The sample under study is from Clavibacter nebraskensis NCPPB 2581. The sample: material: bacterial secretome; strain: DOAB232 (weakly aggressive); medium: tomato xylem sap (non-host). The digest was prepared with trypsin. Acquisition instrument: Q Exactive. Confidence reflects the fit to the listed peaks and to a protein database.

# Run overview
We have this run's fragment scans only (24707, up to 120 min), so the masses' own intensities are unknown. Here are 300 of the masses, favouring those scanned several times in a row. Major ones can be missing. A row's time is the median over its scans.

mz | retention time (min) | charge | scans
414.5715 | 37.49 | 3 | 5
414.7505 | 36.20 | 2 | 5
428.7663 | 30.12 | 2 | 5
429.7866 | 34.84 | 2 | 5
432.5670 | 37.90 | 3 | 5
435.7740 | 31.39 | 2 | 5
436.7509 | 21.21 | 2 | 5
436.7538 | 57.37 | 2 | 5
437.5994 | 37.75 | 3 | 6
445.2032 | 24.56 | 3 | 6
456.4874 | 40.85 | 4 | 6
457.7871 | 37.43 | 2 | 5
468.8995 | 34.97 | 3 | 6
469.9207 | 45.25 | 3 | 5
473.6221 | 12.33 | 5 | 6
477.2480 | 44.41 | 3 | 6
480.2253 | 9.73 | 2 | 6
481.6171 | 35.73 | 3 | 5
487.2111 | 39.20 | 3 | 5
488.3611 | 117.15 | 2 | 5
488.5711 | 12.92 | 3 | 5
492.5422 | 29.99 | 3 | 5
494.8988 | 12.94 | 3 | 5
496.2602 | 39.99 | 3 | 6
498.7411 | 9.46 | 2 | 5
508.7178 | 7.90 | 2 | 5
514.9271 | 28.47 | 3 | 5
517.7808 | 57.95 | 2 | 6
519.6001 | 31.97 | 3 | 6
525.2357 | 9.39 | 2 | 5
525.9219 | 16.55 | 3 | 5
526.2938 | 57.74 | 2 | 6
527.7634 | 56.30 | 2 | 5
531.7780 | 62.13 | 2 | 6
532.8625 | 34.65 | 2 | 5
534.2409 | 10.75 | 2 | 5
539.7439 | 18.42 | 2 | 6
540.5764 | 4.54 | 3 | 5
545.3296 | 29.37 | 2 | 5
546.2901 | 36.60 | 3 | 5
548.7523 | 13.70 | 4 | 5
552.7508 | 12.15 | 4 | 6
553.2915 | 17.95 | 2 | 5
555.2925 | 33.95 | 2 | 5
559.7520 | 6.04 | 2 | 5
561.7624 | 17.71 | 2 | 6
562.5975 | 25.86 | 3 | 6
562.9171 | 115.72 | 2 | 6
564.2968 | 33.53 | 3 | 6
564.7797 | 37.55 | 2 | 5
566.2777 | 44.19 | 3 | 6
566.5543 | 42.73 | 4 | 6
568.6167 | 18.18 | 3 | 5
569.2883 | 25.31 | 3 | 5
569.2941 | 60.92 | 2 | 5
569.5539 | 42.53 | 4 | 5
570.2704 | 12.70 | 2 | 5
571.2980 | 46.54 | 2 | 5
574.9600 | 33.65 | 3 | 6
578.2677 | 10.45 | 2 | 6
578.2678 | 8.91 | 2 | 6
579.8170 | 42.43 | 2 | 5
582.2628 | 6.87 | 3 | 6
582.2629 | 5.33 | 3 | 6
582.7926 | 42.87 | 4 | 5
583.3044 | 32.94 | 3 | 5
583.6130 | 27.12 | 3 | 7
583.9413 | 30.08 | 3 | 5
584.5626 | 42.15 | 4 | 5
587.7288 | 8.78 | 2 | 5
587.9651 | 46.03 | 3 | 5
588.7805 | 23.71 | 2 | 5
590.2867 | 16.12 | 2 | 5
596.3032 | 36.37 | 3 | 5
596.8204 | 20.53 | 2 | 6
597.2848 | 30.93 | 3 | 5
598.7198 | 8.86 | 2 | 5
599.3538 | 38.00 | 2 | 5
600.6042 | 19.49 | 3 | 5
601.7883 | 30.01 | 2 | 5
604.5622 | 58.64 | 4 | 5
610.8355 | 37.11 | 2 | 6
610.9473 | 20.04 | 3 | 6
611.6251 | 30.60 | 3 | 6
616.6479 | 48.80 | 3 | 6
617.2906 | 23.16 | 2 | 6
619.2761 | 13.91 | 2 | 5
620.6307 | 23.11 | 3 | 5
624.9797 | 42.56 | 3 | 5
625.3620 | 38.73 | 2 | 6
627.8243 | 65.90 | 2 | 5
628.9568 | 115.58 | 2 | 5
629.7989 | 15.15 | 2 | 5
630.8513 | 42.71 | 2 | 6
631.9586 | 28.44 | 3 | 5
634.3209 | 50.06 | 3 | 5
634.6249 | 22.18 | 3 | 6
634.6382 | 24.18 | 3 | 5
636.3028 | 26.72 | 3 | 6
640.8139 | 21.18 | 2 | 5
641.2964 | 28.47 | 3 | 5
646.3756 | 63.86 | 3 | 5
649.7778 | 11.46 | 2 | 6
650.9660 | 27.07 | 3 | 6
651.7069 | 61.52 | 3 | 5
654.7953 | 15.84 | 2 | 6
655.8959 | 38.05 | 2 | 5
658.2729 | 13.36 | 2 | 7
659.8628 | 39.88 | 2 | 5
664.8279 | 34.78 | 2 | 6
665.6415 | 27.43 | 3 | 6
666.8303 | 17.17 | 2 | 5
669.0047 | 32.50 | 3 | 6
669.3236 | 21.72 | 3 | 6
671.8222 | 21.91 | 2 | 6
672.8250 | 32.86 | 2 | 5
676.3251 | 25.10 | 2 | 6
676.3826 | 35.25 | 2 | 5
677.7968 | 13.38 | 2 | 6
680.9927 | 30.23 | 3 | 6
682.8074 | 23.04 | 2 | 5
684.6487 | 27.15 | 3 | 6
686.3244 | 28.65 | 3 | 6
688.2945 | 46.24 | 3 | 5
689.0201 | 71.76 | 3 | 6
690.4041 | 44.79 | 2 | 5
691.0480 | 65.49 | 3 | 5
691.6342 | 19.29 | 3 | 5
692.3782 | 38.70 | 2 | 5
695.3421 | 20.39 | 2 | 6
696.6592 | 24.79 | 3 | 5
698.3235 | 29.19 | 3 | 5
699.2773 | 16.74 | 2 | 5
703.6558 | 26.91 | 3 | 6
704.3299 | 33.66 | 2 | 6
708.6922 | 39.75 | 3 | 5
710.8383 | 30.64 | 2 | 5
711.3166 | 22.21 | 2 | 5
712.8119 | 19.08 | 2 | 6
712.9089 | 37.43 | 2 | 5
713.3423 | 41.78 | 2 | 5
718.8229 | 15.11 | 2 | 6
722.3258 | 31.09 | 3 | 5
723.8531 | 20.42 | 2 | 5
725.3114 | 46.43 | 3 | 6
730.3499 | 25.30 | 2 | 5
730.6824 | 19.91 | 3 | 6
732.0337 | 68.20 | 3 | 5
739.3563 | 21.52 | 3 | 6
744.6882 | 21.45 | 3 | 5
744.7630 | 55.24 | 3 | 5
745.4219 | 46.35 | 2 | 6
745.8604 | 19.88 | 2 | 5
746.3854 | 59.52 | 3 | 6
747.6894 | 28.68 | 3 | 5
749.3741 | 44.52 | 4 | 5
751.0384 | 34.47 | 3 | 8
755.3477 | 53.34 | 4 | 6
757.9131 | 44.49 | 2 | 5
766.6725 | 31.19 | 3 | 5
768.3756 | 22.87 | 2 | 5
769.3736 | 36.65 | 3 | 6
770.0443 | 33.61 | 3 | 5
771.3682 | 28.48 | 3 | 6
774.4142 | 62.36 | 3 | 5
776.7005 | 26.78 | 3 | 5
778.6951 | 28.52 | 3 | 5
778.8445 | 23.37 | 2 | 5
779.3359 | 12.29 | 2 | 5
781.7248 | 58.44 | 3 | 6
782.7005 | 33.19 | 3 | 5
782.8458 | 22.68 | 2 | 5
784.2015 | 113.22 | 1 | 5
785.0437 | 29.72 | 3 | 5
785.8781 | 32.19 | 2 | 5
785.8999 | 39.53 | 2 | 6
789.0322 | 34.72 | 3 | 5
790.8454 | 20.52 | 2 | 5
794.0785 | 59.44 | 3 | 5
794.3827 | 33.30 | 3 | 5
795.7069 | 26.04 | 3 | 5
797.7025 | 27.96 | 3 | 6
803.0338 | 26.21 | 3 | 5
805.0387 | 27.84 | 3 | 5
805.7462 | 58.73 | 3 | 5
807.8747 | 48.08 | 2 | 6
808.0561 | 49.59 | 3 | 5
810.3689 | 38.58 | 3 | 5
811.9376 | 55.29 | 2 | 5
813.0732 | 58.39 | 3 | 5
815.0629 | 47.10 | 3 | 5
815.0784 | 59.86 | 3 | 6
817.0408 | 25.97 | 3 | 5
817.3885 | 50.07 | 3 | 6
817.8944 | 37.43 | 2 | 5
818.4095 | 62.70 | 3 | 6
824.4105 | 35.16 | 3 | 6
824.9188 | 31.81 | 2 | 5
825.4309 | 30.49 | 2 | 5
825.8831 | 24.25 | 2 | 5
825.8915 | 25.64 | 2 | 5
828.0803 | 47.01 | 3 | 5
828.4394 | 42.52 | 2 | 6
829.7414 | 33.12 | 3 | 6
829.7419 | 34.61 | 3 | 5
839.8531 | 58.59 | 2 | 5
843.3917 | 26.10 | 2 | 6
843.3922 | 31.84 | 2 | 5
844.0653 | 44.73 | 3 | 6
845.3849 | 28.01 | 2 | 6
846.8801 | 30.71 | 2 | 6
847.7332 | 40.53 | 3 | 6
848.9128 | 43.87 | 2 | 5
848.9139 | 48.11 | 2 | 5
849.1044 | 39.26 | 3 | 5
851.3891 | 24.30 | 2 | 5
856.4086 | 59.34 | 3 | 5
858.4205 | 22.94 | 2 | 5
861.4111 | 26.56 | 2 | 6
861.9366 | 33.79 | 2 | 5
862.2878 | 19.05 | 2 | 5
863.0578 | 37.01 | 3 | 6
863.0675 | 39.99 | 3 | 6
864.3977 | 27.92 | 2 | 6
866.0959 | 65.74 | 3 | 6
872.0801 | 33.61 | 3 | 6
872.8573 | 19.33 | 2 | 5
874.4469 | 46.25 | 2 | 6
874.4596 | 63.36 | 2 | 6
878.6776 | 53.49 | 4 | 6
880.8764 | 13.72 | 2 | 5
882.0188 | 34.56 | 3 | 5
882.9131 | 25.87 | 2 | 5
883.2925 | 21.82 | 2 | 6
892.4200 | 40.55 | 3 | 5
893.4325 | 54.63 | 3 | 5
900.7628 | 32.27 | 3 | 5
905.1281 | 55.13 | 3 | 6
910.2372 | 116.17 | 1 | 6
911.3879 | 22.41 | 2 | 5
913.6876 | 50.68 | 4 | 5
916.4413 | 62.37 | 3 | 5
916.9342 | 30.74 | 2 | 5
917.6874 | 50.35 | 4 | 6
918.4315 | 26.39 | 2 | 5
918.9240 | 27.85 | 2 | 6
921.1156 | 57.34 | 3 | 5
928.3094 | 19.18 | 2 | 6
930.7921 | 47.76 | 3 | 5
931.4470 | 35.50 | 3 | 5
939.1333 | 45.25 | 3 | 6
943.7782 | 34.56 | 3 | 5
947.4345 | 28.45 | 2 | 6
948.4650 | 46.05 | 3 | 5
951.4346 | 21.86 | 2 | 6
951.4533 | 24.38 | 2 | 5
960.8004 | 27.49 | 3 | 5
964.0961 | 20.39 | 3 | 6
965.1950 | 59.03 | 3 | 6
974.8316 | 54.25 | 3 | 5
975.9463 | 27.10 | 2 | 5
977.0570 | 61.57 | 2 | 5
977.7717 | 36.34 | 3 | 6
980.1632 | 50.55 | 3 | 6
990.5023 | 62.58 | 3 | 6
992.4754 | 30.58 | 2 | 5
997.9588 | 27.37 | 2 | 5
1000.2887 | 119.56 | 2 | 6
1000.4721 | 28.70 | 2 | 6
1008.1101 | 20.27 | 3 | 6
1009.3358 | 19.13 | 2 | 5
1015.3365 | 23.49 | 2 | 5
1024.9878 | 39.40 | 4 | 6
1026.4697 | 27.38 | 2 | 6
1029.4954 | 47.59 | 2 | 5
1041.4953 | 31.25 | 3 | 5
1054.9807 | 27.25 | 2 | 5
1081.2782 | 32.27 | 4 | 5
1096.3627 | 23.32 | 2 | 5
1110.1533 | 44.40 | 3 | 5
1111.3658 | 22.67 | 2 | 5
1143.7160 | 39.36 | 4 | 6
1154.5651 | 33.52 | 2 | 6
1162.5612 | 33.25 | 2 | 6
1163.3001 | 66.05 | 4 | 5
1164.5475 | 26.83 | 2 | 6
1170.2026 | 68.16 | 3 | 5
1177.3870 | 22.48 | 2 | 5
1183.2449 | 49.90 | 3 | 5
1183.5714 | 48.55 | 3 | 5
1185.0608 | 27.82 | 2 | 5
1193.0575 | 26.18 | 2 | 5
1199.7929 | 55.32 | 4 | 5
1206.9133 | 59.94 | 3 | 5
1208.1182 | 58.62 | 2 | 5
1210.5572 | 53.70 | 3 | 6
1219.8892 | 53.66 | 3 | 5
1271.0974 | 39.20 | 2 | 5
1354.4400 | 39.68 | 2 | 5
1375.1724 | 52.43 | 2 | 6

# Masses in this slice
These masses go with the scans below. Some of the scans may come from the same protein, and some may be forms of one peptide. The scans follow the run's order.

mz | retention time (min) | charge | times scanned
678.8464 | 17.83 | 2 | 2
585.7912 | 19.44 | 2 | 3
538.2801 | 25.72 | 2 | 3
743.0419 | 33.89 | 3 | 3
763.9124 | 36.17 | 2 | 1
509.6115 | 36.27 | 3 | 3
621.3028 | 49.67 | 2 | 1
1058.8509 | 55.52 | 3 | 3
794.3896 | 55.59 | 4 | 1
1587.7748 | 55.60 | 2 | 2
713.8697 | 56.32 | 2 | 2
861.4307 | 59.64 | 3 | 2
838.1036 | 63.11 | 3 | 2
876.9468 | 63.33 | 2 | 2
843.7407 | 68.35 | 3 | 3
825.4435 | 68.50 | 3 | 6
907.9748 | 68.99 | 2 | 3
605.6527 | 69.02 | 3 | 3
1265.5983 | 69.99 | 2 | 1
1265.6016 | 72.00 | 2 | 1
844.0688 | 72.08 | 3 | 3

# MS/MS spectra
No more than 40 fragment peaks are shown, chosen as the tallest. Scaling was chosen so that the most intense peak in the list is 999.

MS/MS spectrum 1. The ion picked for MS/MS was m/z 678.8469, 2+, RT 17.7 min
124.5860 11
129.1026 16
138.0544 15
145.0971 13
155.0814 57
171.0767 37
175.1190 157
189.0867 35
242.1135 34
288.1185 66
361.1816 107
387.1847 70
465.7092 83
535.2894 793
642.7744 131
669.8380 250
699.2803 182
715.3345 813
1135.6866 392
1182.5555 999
Peptide: ATDVVRPGAEADR, high
Source protein: Extracellular nuclease (CMN_00751, A0AAI9EJP9)
Matched peaks:
| m/z | ion |
|---|---|
| 145.0971 | a2 |
| 155.0814 | b2-H2O |
| 175.1190 | y1 |
| 288.1185 | b3 |
| 361.1816 | y3 |
| 387.1847 | b4 |
| 535.2894 | y10(2+) |
| 669.8380 | precursor-H2O(2+) |
| 715.3345 | y7 |

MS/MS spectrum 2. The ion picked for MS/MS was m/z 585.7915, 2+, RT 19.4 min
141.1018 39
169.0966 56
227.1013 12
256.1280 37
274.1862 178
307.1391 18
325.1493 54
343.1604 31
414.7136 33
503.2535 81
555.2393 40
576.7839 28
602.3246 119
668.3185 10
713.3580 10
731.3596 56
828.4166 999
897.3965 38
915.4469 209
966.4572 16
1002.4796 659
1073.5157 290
Peptide: PASSPEVGGDVR, very high
Source protein: Extracellular nuclease (CMN_00751, A0AAI9EJP9)
Matched peaks:
| m/z | ion |
|---|---|
| 141.1018 | a2 |
| 169.0966 | b2 |
| 227.1013 | internal PE |
| 256.1280 | b3 |
| 274.1862 | y2 |
| 325.1493 | b4-H2O |
| 343.1604 | b4 |
| 414.7136 | y8(2+) |
| 503.2535 | y5 |
| 555.2393 | internal PEVGGD |
| 576.7839 | precursor-H2O(2+) |
| 602.3246 | y6 |
| 668.3185 | b7 |
| 713.3580 | y7-H2O |
| 731.3596 | y7 |
| 828.4166 | y8 |
| 897.3965 | b10 |
| 915.4469 | y9 |
| 1002.4796 | y10 |
| 1073.5157 | y11 |

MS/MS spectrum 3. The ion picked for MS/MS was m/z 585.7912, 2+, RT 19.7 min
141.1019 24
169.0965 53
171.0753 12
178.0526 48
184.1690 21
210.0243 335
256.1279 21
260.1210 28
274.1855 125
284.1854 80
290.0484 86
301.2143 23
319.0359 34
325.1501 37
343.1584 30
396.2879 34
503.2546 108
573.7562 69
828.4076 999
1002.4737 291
Same precursor as scan 2 and at about the same time. Recurring here: scan 2's b2, b3, b4, y2, y5, y8 and y10.
Peptide: PASSPEVGGDVR, high
Source protein: Extracellular nuclease (CMN_00751, A0AAI9EJP9)
Matched peaks:
| m/z | ion |
|---|---|
| 141.1019 | a2 |
| 169.0965 | b2 |
| 256.1279 | b3 |
| 274.1855 | y2 |
| 325.1501 | b4-H2O |
| 343.1584 | b4 |
| 503.2546 | y5 |
| 828.4076 | y8 |
| 1002.4737 | y10 |

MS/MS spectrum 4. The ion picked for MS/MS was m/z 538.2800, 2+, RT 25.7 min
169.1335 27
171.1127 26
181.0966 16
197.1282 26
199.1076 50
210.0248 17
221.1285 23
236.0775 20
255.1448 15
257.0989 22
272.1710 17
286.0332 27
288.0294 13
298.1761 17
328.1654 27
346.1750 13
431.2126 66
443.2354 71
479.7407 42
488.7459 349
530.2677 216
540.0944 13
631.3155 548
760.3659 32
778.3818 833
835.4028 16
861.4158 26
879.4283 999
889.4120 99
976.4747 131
Peptide: VPTFTSGNPR, very high
Source protein: Extracellular nuclease (CMN_00751, A0AAI9EJP9)
Matched peaks:
| m/z | ion |
|---|---|
| 169.1335 | a2 |
| 171.1127 | internal PT-CO |
| 181.0966 | internal PT-H2O |
| 197.1282 | b2 |
| 199.1076 | internal PT |
| 255.1448 | y2-NH3 |
| 272.1710 | y2 |
| 298.1761 | b3 |
| 328.1654 | internal PTF-H2O |
| 346.1750 | internal PTF |
| 431.2126 | y8-H2O(2+) |
| 443.2354 | y4 |
| 479.7407 | y9-H2O(2+) |
| 488.7459 | y9(2+) |
| 530.2677 | y5 |
| 631.3155 | y6 |
| 760.3659 | y7-H2O |
| 778.3818 | y7 |
| 861.4158 | y8-H2O |
| 879.4283 | y8 |
| 976.4747 | y9 |

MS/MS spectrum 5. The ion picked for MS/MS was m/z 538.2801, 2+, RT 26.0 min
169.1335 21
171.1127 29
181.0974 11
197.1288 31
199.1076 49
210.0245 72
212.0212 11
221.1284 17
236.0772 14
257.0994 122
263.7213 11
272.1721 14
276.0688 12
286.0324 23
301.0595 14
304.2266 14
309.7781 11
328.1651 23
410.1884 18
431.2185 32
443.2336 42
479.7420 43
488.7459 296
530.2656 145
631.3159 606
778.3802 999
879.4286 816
The same precursor as scan 4 and at about the same time. Recurring here: that scan's b2, y2, y4, y5, y6, y7, y8 and y9(2+).
Peptide: VPTFTSGNPR, very high
Source protein: Extracellular nuclease (CMN_00751, A0AAI9EJP9)
Matched peaks:
| m/z | ion |
|---|---|
| 169.1335 | a2 |
| 171.1127 | internal PT-CO |
| 181.0974 | internal PT-H2O |
| 197.1288 | b2 |
| 199.1076 | internal PT |
| 272.1721 | y2 |
| 431.2185 | y8-H2O(2+) |
| 443.2336 | y4 |
| 479.7420 | y9-H2O(2+) |
| 488.7459 | y9(2+) |
| 530.2656 | y5 |
| 631.3159 | y6 |
| 778.3802 | y7 |
| 879.4286 | y8 |

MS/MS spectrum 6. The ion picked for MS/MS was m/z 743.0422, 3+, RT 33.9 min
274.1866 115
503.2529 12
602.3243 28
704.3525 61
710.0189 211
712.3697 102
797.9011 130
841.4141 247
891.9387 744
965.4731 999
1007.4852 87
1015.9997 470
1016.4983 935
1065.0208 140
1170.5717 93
Relative to scan 2, the neutral mass is about 1056.54 Da heavier. Recurring here: that scan's y2, y5 and y6.
Peptide: VPTFTSGNPRPASSPEVGGDVR, high
Source protein: Extracellular nuclease (CMN_00751, A0AAI9EJP9)
Matched peaks:
| m/z | ion |
|---|---|
| 274.1866 | y2 |
| 503.2529 | y5 |
| 602.3243 | y6 |
| 710.0189 | y21(3+) |
| 712.3697 | y14(2+) |
| 797.9011 | y16(2+) |
| 841.4141 | y17(2+) |
| 891.9387 | y18(2+) |
| 965.4731 | y19(2+) |
| 1007.4852 | y20-NH3(2+) |
| 1015.9997 | y20(2+) |
| 1016.4983 | y20(2+) isotope |
| 1170.5717 | y12 |

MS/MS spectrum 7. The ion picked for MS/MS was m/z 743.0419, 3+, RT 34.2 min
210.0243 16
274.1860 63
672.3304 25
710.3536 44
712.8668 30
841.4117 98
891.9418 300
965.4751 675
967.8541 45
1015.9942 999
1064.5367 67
The same precursor as scan 6 and at about the same time. Recurring here: that scan's y2, y17(2+), y18(2+), y19(2+) and y20(2+).
Peptide: VPTFTSGNPRPASSPEVGGDVR, high
Source protein: Extracellular nuclease (CMN_00751, A0AAI9EJP9)
Matched peaks:
| m/z | ion |
|---|---|
| 274.1860 | y2 |
| 672.3304 | b7-H2O |
| 841.4117 | y17(2+) |
| 891.9418 | y18(2+) |
| 965.4751 | y19(2+) |
| 1015.9942 | y20(2+) |
| 1064.5367 | y21(2+) |

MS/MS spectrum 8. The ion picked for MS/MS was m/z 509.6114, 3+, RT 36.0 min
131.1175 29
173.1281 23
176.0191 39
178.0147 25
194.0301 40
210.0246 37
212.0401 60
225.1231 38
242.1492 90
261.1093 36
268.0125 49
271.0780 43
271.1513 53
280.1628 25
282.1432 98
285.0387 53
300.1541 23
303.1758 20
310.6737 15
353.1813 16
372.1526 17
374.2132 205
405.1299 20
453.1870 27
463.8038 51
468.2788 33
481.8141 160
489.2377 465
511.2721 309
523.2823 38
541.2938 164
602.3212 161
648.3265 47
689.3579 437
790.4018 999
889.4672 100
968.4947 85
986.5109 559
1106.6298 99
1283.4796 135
Peptide: LQPTTPVTSLDAAGR, very high
Source protein: Extracellular nuclease (CMN_00751, A0AAI9EJP9)
Matched peaks:
| m/z | ion |
|---|---|
| 225.1231 | b2-NH3 |
| 242.1492 | b2 |
| 282.1432 | internal PTT-H2O |
| 300.1541 | internal PTT |
| 303.1758 | y3 |
| 374.2132 | y4 |
| 489.2377 | y5 |
| 523.2823 | b5-H2O |
| 541.2938 | b5 |
| 602.3212 | y6 |
| 689.3579 | y7 |
| 790.4018 | y8 |
| 889.4672 | y9 |
| 986.5109 | y10 |

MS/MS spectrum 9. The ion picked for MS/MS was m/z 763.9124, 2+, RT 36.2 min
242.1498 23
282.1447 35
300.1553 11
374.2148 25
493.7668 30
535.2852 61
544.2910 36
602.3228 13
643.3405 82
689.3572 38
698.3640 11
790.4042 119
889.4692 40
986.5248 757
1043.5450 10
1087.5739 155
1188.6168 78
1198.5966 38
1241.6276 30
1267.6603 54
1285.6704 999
Same neutral mass as scan 8, at another charge and at about the same time. Shared peaks include scan 8's b2, y4, y6, y7, y8, y9 and y10.
Peptide: LQPTTPVTSLDAAGR, very high
Source protein: Extracellular nuclease (CMN_00751, A0AAI9EJP9)
Matched peaks:
| m/z | ion |
|---|---|
| 242.1498 | b2 |
| 282.1447 | internal PTT-H2O |
| 300.1553 | internal PTT |
| 374.2148 | y4 |
| 493.7668 | y10(2+) |
| 535.2852 | y11-H2O(2+) |
| 544.2910 | y11(2+) |
| 602.3228 | y6 |
| 643.3405 | y13(2+) |
| 689.3572 | y7 |
| 698.3640 | y14-H2O(2+) |
| 790.4042 | y8 |
| 889.4692 | y9 |
| 986.5248 | y10 |
| 1087.5739 | y11 |
| 1188.6168 | y12 |
| 1267.6603 | y13-H2O |
| 1285.6704 | y13 |

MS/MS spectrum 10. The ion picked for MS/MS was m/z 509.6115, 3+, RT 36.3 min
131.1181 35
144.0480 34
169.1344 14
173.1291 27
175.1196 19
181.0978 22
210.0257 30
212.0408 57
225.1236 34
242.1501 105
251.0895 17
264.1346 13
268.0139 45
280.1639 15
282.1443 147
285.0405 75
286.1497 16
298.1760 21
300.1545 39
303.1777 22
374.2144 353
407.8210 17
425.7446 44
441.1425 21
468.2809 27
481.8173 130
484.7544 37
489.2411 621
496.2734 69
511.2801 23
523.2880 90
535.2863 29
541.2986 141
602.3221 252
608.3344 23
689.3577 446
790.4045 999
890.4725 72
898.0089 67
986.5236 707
The same precursor as scan 8 and at about the same time. Recurring here: that scan's b5, y3, y4, y5, y6, y7, y8 and y10.
Peptide: LQPTTPVTSLDAAGR, very high
Source protein: Extracellular nuclease (CMN_00751, A0AAI9EJP9)
Matched peaks:
| m/z | ion |
|---|---|
| 175.1196 | y1 |
| 225.1236 | b2-NH3 |
| 242.1501 | b2 |
| 280.1639 | internal TPV-H2O |
| 282.1443 | internal PTT-H2O |
| 286.1497 | y3-NH3 |
| 298.1760 | internal TPV |
| 300.1545 | internal PTT |
| 303.1777 | y3 |
| 374.2144 | y4 |
| 489.2411 | y5 |
| 496.2734 | internal PTTPV |
| 523.2880 | b5-H2O |
| 535.2863 | y11-H2O(2+) |
| 541.2986 | b5 |
| 602.3221 | y6 |
| 689.3577 | y7 |
| 790.4045 | y8 |
| 986.5236 | y10 |

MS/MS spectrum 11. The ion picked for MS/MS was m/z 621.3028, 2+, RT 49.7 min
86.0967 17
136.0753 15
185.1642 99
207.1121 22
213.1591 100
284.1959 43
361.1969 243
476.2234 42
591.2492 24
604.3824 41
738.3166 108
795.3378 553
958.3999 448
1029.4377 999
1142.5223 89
Peptide: VLAYGFDDWR, very high
Source protein: Extracellular nuclease (CMN_00751, A0AAI9EJP9)
Matched peaks:
| m/z | ion |
|---|---|
| 86.0967 | immonium L/I |
| 136.0753 | immonium Y |
| 185.1642 | a2 |
| 213.1591 | b2 |
| 284.1959 | b3 |
| 361.1969 | y2 |
| 476.2234 | y3 |
| 591.2492 | y4 |
| 738.3166 | y5 |
| 795.3378 | y6 |
| 958.3999 | y7 |
| 1029.4377 | y8 |
| 1142.5223 | y9 |

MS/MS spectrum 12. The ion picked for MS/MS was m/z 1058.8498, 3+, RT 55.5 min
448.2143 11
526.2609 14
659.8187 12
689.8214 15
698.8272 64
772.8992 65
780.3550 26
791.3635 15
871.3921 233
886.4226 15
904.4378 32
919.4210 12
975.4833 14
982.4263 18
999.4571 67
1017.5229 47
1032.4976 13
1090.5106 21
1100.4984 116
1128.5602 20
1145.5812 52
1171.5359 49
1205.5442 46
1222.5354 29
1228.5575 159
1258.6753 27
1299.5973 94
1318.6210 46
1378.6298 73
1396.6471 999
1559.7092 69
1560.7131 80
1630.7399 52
Peptide: LLLDDGYNIQLTNAAYPAGATQPYYSADR, very high
Source protein: Extracellular nuclease (CMN_00751, A0AAI9EJP9)
Matched peaks:
| m/z | ion |
|---|---|
| 448.2143 | y4 |
| 526.2609 | internal PAGATQ |
| 689.8214 | y13-H2O(2+) |
| 698.8272 | y13(2+) |
| 780.3550 | y14(2+) |
| 871.3921 | y7 |
| 886.4226 | b8-H2O |
| 904.4378 | b8 |
| 982.4263 | y8-NH3 |
| 999.4571 | y8 |
| 1017.5229 | b9 |
| 1100.4984 | y9 |
| 1128.5602 | b10-NH3 |
| 1145.5812 | b10 |
| 1171.5359 | y10 |
| 1228.5575 | y11 |
| 1258.6753 | b11 |
| 1299.5973 | y12 |
| 1378.6298 | y13-H2O |
| 1396.6471 | y13 |
| 1559.7092 | y14 |
| 1560.7131 | y14 isotope |
| 1630.7399 | y15 |

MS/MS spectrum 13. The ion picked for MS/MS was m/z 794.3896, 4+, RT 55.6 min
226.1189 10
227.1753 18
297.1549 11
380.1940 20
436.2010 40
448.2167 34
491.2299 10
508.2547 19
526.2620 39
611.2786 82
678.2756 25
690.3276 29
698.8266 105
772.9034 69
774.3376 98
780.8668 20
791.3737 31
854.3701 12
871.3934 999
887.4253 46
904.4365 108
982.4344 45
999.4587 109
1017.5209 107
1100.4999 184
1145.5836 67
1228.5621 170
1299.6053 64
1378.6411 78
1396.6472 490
The same neutral mass as scan 12, in a different charge state and at about the same time. Recurring here: that scan's y4, y7, y8, y9, y11, y12, y13 and y13(2+).
Peptide: LLLDDGYNIQLTNAAYPAGATQPYYSADR, high
Source protein: Extracellular nuclease (CMN_00751, A0AAI9EJP9)
Matched peaks:
| m/z | ion |
|---|---|
| 226.1189 | internal QP |
| 227.1753 | b2 |
| 297.1549 | internal PAGA |
| 436.2010 | y7(2+) |
| 448.2167 | y4 |
| 491.2299 | y8-H2O(2+) |
| 526.2620 | internal PAGATQ |
| 611.2786 | y5 |
| 698.8266 | y13(2+) |
| 774.3376 | y6 |
| 854.3701 | y7-NH3 |
| 871.3934 | y7 |
| 887.4253 | b8-NH3 |
| 904.4365 | b8 |
| 982.4344 | y8-NH3 |
| 999.4587 | y8 |
| 1017.5209 | b9 |
| 1100.4999 | y9 |
| 1145.5836 | b10 |
| 1228.5621 | y11 |
| 1299.6053 | y12 |
| 1378.6411 | y13-H2O |
| 1396.6472 | y13 |

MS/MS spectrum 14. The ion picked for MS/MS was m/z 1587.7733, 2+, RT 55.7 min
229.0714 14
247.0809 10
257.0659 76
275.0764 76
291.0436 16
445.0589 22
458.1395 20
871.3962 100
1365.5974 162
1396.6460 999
Peptide: LLLDDGYNIQLTNAAYPAGATQPYYSADR, low
Source protein: Extracellular nuclease (CMN_00751, A0AAI9EJP9), if the peptide is right
Matched peaks:
| m/z | ion |
|---|---|
| 871.3962 | y7 |
| 1396.6460 | y13 |

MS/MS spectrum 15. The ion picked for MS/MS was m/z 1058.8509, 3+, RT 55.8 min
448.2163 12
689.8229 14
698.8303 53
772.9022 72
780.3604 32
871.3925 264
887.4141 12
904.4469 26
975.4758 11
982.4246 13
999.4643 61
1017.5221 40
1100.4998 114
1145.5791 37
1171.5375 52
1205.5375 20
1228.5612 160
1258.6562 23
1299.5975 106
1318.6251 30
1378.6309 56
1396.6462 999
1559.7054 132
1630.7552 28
Same neutral mass as scan 13, at another charge and at about the same time. Shared peaks include that scan's y4, y7, y8, y9, y11, y12, y13 and y13(2+).
Peptide: LLLDDGYNIQLTNAAYPAGATQPYYSADR, very high
Source protein: Extracellular nuclease (CMN_00751, A0AAI9EJP9)
Matched peaks:
| m/z | ion |
|---|---|
| 448.2163 | y4 |
| 689.8229 | y13-H2O(2+) |
| 698.8303 | y13(2+) |
| 780.3604 | y14(2+) |
| 871.3925 | y7 |
| 887.4141 | b8-NH3 |
| 904.4469 | b8 |
| 982.4246 | y8-NH3 |
| 999.4643 | y8 |
| 1017.5221 | b9 |
| 1100.4998 | y9 |
| 1145.5791 | b10 |
| 1171.5375 | y10 |
| 1228.5612 | y11 |
| 1258.6562 | b11 |
| 1299.5975 | y12 |
| 1378.6309 | y13-H2O |
| 1396.6462 | y13 |
| 1559.7054 | y14 |
| 1630.7552 | y15 |

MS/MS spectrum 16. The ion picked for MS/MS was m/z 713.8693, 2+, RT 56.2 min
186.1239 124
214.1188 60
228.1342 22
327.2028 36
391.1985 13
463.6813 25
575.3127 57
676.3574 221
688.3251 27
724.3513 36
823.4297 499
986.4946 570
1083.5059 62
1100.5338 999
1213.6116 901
Peptide: NVLNYFTTLGER, very high
Source protein: Extracellular nuclease (CMN_00751, A0AAI9EJP9)
Matched peaks:
| m/z | ion |
|---|---|
| 186.1239 | a2 |
| 214.1188 | b2 |
| 228.1342 | internal LN |
| 327.2028 | b3 |
| 391.1985 | internal LNY |
| 575.3127 | y5 |
| 676.3574 | y6 |
| 823.4297 | y7 |
| 986.4946 | y8 |
| 1083.5059 | y9-NH3 |
| 1100.5338 | y9 |
| 1213.6116 | y10 |

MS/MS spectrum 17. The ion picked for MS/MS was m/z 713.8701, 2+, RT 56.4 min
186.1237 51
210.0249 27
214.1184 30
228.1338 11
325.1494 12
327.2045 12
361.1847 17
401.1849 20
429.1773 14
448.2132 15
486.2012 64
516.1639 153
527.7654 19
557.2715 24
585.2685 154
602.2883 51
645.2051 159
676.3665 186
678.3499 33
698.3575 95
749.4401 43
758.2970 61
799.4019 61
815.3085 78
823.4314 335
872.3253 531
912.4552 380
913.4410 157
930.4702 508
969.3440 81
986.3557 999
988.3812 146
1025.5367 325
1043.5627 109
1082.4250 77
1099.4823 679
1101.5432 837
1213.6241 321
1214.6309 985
The same precursor as scan 16 and at about the same time. The peaks in common include that scan's b2, b3, y6, y7 and y10.
Peptide: NVLNYFTTLGER, moderate
Source protein: Extracellular nuclease (CMN_00751, A0AAI9EJP9), if the peptide is right
Matched peaks:
| m/z | ion |
|---|---|
| 186.1237 | a2 |
| 214.1184 | b2 |
| 327.2045 | b3 |
| 361.1847 | y3 |
| 676.3665 | y6 |
| 823.4314 | y7 |
| 1213.6241 | y10 |

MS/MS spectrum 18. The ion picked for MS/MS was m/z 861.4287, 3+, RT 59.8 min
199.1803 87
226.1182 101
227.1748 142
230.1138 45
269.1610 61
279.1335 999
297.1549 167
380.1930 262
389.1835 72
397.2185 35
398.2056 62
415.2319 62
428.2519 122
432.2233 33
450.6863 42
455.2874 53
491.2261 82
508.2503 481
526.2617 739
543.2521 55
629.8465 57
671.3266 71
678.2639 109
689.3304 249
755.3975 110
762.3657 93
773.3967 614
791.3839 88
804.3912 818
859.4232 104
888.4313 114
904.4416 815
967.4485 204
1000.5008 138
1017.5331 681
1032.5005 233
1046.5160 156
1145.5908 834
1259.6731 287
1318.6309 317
Against scan 12, the neutral mass is about 592.26 Da lighter. Shared peaks include that scan's b8, b9 and b10. Moved by the same mass: that scan's y7 to 279.1335 (y2 here), y13 to 804.3912 (y8 here), y14 to 967.4485 (y9 here).
Peptide: LLLDDGYNIQLTNAAYPAGATQPY, high
Source protein: Extracellular nuclease (CMN_00751, A0AAI9EJP9)
Matched peaks:
| m/z | ion |
|---|---|
| 199.1803 | a2 |
| 226.1182 | internal QP |
| 227.1748 | b2 |
| 230.1138 | internal TQ |
| 279.1335 | y2 |
| 297.1549 | internal PAGA |
| 389.1835 | y3-H2O |
| 398.2056 | internal ATQP |
| 455.2874 | b4 |
| 508.2503 | y4 |
| 526.2617 | internal PAGATQ |
| 689.3304 | y7-H2O |
| 804.3912 | y8 |
| 904.4416 | b8 |
| 967.4485 | y9 |
| 1000.5008 | b9-NH3 |
| 1017.5331 | b9 |
| 1145.5908 | b10 |

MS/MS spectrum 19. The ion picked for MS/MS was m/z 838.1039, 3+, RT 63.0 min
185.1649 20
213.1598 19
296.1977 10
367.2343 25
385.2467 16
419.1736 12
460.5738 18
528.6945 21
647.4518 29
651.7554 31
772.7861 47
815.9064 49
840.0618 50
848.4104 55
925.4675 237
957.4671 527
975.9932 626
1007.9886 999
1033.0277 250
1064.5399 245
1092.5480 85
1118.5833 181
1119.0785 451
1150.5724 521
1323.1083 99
Peptide: IVTAITGLDAQVVTLM[Oxidation]EIENSTR with a sodium ion in place of a proton (+21.982 Da); the site is not settled, low
Source protein: Extracellular nuclease (CMN_00751, A0AAI9EJP9), if the peptide is right
Matched peaks:
| m/z | ion |
|---|---|
| 185.1649 | a2 |
| 213.1598 | b2 |
| 296.1977 | b3-H2O |
| 367.2343 | b4-H2O |
| 385.2467 | b4 |
| 848.4104 | y7 |
| 925.4675 | y17-CH4SO(2+) |
| 957.4671 | y17(2+) |
| 975.9932 | y18-CH4SO(2+) |
| 1007.9886 | y18(2+) |
| 1064.5399 | y19(2+) |
| 1118.5833 | y21-CH4SO(2+) |
| 1119.0785 | y21-CH4SO(2+) isotope |
| 1150.5724 | y21(2+) |

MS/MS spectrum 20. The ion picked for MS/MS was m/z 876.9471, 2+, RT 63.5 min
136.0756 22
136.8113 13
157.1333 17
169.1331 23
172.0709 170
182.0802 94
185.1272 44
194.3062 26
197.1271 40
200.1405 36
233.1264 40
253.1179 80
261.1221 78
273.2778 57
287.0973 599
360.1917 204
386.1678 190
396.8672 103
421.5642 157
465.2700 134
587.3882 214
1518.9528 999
Peptide: NGDVPVFPTTPYVLAY, high
Source protein: Extracellular nuclease (CMN_00751, A0AAI9EJP9)
Matched peaks:
| m/z | ion |
|---|---|
| 136.0756 | immonium Y |
| 172.0709 | b2 |
| 182.0802 | y1 |
| 253.1179 | y2 |
| 287.0973 | b3 |
| 360.1917 | internal PYV |
| 386.1678 | b4 |
| 465.2700 | y4 |

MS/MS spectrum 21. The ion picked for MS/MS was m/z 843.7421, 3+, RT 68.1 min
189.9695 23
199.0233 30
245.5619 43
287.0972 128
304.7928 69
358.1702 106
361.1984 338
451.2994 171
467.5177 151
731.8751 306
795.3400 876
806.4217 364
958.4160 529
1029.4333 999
Compared with scan 20, the neutral mass is about 776.32 Da heavier. The peaks in common include that scan's b3. Moved by the same mass: scan 20's y1 to 958.4160 (y7 here), y2 to 1029.4333 (y8 here).
Peptide: NGDVPVFPTTPYVLAYGFDDWR, low
Source protein: Extracellular nuclease (CMN_00751, A0AAI9EJP9), if the peptide is right
Matched peaks:
| m/z | ion |
|---|---|
| 287.0972 | b3 |
| 361.1984 | y2 |
| 795.3400 | y6 |
| 958.4160 | y7 |
| 1029.4333 | y8 |

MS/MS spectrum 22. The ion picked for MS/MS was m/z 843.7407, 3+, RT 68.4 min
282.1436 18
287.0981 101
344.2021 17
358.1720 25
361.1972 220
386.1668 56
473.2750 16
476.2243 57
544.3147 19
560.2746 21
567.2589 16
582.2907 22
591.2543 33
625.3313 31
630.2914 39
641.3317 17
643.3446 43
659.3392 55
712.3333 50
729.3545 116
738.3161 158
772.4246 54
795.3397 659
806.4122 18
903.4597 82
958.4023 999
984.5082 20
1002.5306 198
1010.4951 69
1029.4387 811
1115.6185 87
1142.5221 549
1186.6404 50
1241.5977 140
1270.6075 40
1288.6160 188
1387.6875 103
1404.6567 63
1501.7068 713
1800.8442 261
Relative to scan 20, the neutral mass is about 776.32 Da heavier. The peaks in common include that scan's b3 and b4. Moved by the same mass: that scan's y1 to 958.4023 (y7 here), y2 to 1029.4387 (y8 here), y4 to 1241.5977 (y10 here).
Peptide: NGDVPVFPTTPYVLAYGFDDWR, very high
Source protein: Extracellular nuclease (CMN_00751, A0AAI9EJP9)
Matched peaks:
| m/z | ion |
|---|---|
| 287.0981 | b3 |
| 358.1720 | a4 |
| 361.1972 | y2 |
| 386.1668 | b4 |
| 473.2750 | internal PYVL |
| 476.2243 | y3 |
| 544.3147 | internal PYVLA |
| 582.2907 | b6 |
| 591.2543 | y4 |
| 643.3446 | internal PVFPTT |
| 659.3392 | internal PTTPYV |
| 712.3333 | b7-NH3 |
| 729.3545 | b7 |
| 738.3161 | y5 |
| 795.3397 | y6 |
| 958.4023 | y7 |
| 1010.4951 | b10-H2O |
| 1029.4387 | y8 |
| 1142.5221 | y9 |
| 1241.5977 | y10 |
| 1270.6075 | b12-H2O |
| 1288.6160 | b12 |
| 1387.6875 | b13 |
| 1404.6567 | y11 |
| 1501.7068 | y12 |
| 1800.8442 | y15 |

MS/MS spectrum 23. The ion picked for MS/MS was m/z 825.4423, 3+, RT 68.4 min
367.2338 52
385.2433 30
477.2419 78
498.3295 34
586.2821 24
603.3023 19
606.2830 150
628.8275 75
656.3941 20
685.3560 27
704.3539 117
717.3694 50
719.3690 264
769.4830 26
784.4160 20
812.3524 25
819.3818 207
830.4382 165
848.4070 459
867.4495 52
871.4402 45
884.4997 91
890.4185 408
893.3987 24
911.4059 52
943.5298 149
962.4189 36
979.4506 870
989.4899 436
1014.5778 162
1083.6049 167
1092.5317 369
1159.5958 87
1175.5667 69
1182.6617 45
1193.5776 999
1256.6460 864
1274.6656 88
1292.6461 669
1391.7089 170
Peptide: IVTAITGLDAQVVTLMEIENSTR, very high
Source protein: Extracellular nuclease (CMN_00751, A0AAI9EJP9)
Matched peaks:
| m/z | ion |
|---|---|
| 367.2338 | b4-H2O |
| 385.2433 | b4 |
| 477.2419 | y4 |
| 498.3295 | b5 |
| 606.2830 | y5 |
| 656.3941 | b7 |
| 719.3690 | y6 |
| 769.4830 | b8 |
| 848.4070 | y7 |
| 884.4997 | b9 |
| 962.4189 | y8-NH3 |
| 979.4506 | y8 |
| 1083.6049 | b11 |
| 1092.5317 | y9 |
| 1175.5667 | y10-H2O |
| 1182.6617 | b12 |
| 1193.5776 | y10 |
| 1292.6461 | y11 |
| 1391.7089 | y12 |

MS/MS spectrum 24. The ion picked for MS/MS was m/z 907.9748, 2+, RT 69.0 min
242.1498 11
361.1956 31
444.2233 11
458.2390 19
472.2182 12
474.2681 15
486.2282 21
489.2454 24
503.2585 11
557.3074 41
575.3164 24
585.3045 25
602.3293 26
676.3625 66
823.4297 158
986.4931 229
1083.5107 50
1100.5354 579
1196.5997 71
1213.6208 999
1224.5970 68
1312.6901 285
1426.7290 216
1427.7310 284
Relative to scan 16, the neutral mass is about 388.21 Da heavier. The peaks in common include scan 16's y5, y6, y7, y8, y9 and y10. Shifted by that mass: that scan's b2 to 602.3293 (b6 here).
Peptide: IAGFNVLNYFTTLGER, very high
Source protein: Extracellular nuclease (CMN_00751, A0AAI9EJP9)
Matched peaks:
| m/z | ion |
|---|---|
| 242.1498 | b3 |
| 474.2681 | y4 |
| 503.2585 | b5 |
| 557.3074 | y5-H2O |
| 575.3164 | y5 |
| 585.3045 | b6-NH3 |
| 602.3293 | b6 |
| 676.3625 | y6 |
| 823.4297 | y7 |
| 986.4931 | y8 |
| 1083.5107 | y9-NH3 |
| 1100.5354 | y9 |
| 1196.5997 | y10-NH3 |
| 1213.6208 | y10 |
| 1312.6901 | y11 |
| 1426.7290 | y12 |
| 1427.7310 | y12 isotope |

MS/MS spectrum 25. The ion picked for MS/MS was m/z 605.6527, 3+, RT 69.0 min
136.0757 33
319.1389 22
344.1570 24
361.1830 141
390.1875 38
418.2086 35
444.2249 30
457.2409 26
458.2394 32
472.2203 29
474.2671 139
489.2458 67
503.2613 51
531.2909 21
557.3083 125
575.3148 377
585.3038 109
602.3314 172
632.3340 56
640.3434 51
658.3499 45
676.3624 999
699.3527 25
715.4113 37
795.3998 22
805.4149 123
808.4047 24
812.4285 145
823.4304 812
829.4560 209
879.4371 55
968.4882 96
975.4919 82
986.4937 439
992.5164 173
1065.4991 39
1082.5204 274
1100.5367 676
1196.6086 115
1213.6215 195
Same neutral mass as scan 24, at another charge and at about the same time. Recurring here: that scan's b6, y4, y5, y6, y7, y8, y9 and y10.
Peptide: IAGFNVLNYFTTLGER, very high
Source protein: Extracellular nuclease (CMN_00751, A0AAI9EJP9)
Matched peaks:
| m/z | ion |
|---|---|
| 136.0757 | immonium Y |
| 319.1389 | internal GFN |
| 344.1570 | y3-NH3 |
| 361.1830 | y3 |
| 418.2086 | internal GFNV |
| 457.2409 | y4-NH3 |
| 474.2671 | y4 |
| 503.2613 | b5 |
| 557.3083 | y5-H2O |
| 575.3148 | y5 |
| 585.3038 | b6-NH3 |
| 602.3314 | b6 |
| 658.3499 | y6-H2O |
| 676.3624 | y6 |
| 715.4113 | b7 |
| 805.4149 | y7-H2O |
| 812.4285 | b8-NH3 |
| 823.4304 | y7 |
| 829.4560 | b8 |
| 968.4882 | y8-H2O |
| 975.4919 | b9-NH3 |
| 986.4937 | y8 |
| 992.5164 | b9 |
| 1082.5204 | y9-H2O |
| 1100.5367 | y9 |
| 1213.6215 | y10 |

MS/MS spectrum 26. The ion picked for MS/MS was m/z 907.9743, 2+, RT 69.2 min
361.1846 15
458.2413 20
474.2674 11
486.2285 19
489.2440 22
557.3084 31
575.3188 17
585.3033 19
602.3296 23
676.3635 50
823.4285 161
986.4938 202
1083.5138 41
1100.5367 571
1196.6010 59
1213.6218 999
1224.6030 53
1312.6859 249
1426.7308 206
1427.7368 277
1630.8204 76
The same precursor as scan 24 and at about the same time. The peaks in common include scan 24's y5, y6, y7, y8, y9, y10, y11 and y12.
Peptide: IAGFNVLNYFTTLGER, very high
Source protein: Extracellular nuclease (CMN_00751, A0AAI9EJP9)
Matched peaks:
| m/z | ion |
|---|---|
| 361.1846 | y3 |
| 474.2674 | y4 |
| 557.3084 | y5-H2O |
| 575.3188 | y5 |
| 585.3033 | b6-NH3 |
| 602.3296 | b6 |
| 676.3635 | y6 |
| 823.4285 | y7 |
| 986.4938 | y8 |
| 1083.5138 | y9-NH3 |
| 1100.5367 | y9 |
| 1196.6010 | y10-NH3 |
| 1213.6218 | y10 |
| 1312.6859 | y11 |
| 1426.7308 | y12 |
| 1427.7368 | y12 isotope |
| 1630.8204 | y14 |

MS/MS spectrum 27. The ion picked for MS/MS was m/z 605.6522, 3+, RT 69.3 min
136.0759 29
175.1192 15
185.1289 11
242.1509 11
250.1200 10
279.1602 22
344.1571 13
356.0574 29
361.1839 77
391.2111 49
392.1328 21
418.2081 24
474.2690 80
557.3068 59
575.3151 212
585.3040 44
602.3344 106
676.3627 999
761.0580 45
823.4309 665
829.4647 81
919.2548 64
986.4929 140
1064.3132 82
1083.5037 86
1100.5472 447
The same neutral mass as scan 24, at another charge and at about the same time. The peaks in common include that scan's b3, b6, y4, y5, y6, y7, y8 and y9.
Peptide: IAGFNVLNYFTTLGER, very high
Source protein: Extracellular nuclease (CMN_00751, A0AAI9EJP9)
Matched peaks:
| m/z | ion |
|---|---|
| 136.0759 | immonium Y |
| 175.1192 | y1 |
| 185.1289 | b2 |
| 242.1509 | b3 |
| 279.1602 | y5-H2O(2+) |
| 344.1571 | y3-NH3 |
| 361.1839 | y3 |
| 418.2081 | internal GFNV |
| 474.2690 | y4 |
| 557.3068 | y5-H2O |
| 575.3151 | y5 |
| 585.3040 | b6-NH3 |
| 602.3344 | b6 |
| 676.3627 | y6 |
| 823.4309 | y7 |
| 829.4647 | b8 |
| 986.4929 | y8 |
| 1083.5037 | y9-NH3 |
| 1100.5472 | y9 |

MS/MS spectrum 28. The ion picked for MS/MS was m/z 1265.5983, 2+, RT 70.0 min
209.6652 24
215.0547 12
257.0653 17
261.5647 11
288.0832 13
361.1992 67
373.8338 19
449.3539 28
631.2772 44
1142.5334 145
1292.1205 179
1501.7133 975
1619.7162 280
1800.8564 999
Relative to scan 22, the neutral mass is about 0.98 Da heavier. Shared peaks include that scan's y2, y9, y12 and y15. Shifted by that mass: that scan's b3 to 288.0832.
Peptide: N[Deamidated]GDVPVFPTTPYVLAYGFDDWR, low
Source protein: Extracellular nuclease (CMN_00751, A0AAI9EJP9), if the peptide is right
Matched peaks:
| m/z | ion |
|---|---|
| 288.0832 | b3 |
| 361.1992 | y2 |
| 1142.5334 | y9 |
| 1501.7133 | y12 |
| 1800.8564 | y15 |

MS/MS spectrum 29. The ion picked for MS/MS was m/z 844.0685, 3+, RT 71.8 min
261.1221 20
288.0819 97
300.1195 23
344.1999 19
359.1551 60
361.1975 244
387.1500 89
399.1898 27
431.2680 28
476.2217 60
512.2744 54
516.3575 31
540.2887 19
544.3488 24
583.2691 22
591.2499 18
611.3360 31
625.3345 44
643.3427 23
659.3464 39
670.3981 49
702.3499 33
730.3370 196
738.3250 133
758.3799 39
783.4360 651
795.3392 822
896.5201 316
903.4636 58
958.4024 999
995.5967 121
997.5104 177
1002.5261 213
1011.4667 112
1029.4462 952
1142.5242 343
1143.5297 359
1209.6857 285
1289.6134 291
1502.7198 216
Relative to scan 22, this peptide measures about 0.98 Da heavier. The peaks in common include that scan's y2, y3, y4, y5, y6, y7, y8 and y9. Shifted by that mass: scan 22's b3 to 288.0819, b4 to 387.1500, b6 to 583.2691, b7 to 730.3370.
Peptide: N[Deamidated]GDVPVFPTTPYVLAYGFDDWR, high
Source protein: Extracellular nuclease (CMN_00751, A0AAI9EJP9)
Matched peaks:
| m/z | ion |
|---|---|
| 261.1221 | internal PY |
| 288.0819 | b3 |
| 359.1551 | a4 |
| 361.1975 | y2 |
| 387.1500 | b4 |
| 476.2217 | y3 |
| 583.2691 | b6 |
| 591.2499 | y4 |
| 643.3427 | internal PVFPTT |
| 730.3370 | b7 |
| 738.3250 | y5 |
| 795.3392 | y6 |
| 958.4024 | y7 |
| 1011.4667 | b10-H2O |
| 1029.4462 | y8 |
| 1142.5242 | y9 |
| 1143.5297 | y9 isotope |

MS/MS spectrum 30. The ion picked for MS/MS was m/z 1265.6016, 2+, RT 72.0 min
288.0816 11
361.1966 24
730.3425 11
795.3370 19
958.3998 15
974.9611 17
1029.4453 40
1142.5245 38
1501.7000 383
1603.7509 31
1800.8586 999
Same neutral mass as scan 29, in a different charge state and at about the same time. Recurring here: scan 29's b3, b7, y2, y6, y7, y8 and y9.
Peptide: N[Deamidated]GDVPVFPTTPYVLAYGFDDWR, high
Source protein: Extracellular nuclease (CMN_00751, A0AAI9EJP9)
Matched peaks:
| m/z | ion |
|---|---|
| 288.0816 | b3 |
| 361.1966 | y2 |
| 730.3425 | b7 |
| 795.3370 | y6 |
| 958.3998 | y7 |
| 1029.4453 | y8 |
| 1142.5245 | y9 |
| 1501.7000 | y12 |
| 1800.8586 | y15 |

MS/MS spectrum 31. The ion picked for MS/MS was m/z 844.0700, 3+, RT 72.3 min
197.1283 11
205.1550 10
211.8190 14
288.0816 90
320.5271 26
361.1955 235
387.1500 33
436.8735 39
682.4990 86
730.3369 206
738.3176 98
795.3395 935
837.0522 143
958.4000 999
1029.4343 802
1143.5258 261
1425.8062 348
Same neutral mass as scan 30, in a different charge state and at about the same time. Shared peaks include that scan's b3, b7, y2, y6, y7 and y8.
Peptide: N[Deamidated]GDVPVFPTTPYVLAYGFDDWR, high
Source protein: Extracellular nuclease (CMN_00751, A0AAI9EJP9)
Matched peaks:
| m/z | ion |
|---|---|
| 197.1283 | internal VP |
| 288.0816 | b3 |
| 361.1955 | y2 |
| 387.1500 | b4 |
| 730.3369 | b7 |
| 738.3176 | y5 |
| 795.3395 | y6 |
| 958.4000 | y7 |
| 1029.4343 | y8 |

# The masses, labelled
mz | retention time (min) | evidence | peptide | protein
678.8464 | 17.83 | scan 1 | ATDVVRPGAEADR | Extracellular nuclease (A0AAI9EJP9)
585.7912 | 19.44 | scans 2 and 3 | PASSPEVGGDVR | Extracellular nuclease (A0AAI9EJP9)
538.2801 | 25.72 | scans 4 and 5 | VPTFTSGNPR | Extracellular nuclease (A0AAI9EJP9)
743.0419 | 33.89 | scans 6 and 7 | VPTFTSGNPRPASSPEVGGDVR | Extracellular nuclease (A0AAI9EJP9)
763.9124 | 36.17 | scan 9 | LQPTTPVTSLDAAGR | Extracellular nuclease (A0AAI9EJP9)
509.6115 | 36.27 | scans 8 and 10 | LQPTTPVTSLDAAGR | Extracellular nuclease (A0AAI9EJP9)
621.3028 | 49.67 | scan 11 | VLAYGFDDWR | Extracellular nuclease (A0AAI9EJP9)
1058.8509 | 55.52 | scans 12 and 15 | LLLDDGYNIQLTNAAYPAGATQPYYSADR | Extracellular nuclease (A0AAI9EJP9)
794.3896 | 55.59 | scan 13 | LLLDDGYNIQLTNAAYPAGATQPYYSADR | Extracellular nuclease (A0AAI9EJP9)
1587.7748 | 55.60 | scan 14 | LLLDDGYNIQLTNAAYPAGATQPYYSADR (uncertain) | Extracellular nuclease (A0AAI9EJP9), if the peptide is right
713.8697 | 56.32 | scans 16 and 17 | NVLNYFTTLGER | Extracellular nuclease (A0AAI9EJP9)
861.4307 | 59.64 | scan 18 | LLLDDGYNIQLTNAAYPAGATQPY | Extracellular nuclease (A0AAI9EJP9)
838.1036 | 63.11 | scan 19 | IVTAITGLDAQVVTLM[Oxidation]EIENSTR with a sodium ion in place of a proton (+21.982 Da); the site is not settled (only a guess) | Extracellular nuclease (A0AAI9EJP9), if the peptide is right
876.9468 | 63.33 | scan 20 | NGDVPVFPTTPYVLAY | Extracellular nuclease (A0AAI9EJP9)
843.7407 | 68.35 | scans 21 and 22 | NGDVPVFPTTPYVLAYGFDDWR | Extracellular nuclease (A0AAI9EJP9)
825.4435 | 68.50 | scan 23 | IVTAITGLDAQVVTLMEIENSTR | Extracellular nuclease (A0AAI9EJP9)
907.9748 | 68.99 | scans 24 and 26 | IAGFNVLNYFTTLGER | Extracellular nuclease (A0AAI9EJP9)
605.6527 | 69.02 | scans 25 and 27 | IAGFNVLNYFTTLGER | Extracellular nuclease (A0AAI9EJP9)
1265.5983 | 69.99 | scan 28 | N[Deamidated]GDVPVFPTTPYVLAYGFDDWR (uncertain) | Extracellular nuclease (A0AAI9EJP9), if the peptide is right
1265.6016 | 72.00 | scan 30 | N[Deamidated]GDVPVFPTTPYVLAYGFDDWR | Extracellular nuclease (A0AAI9EJP9)
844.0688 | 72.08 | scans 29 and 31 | N[Deamidated]GDVPVFPTTPYVLAYGFDDWR | Extracellular nuclease (A0AAI9EJP9)

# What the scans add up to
- Scans 1, 2, 3, 4, 5, 6, 7, 8, 9, 10, 11, 12, 13, 15, 16, 18, 20, 22, 23, 24, 25, 26, 27, 29, 30 and 31: 13 peptides of Extracellular nuclease (CMN_00751, A0AAI9EJP9). These scans cover residues 212-224, 234-262, 266-340 and 355-377 of its 715 residues. Scans 14, 17, 19, 21 and 28 may belong here too.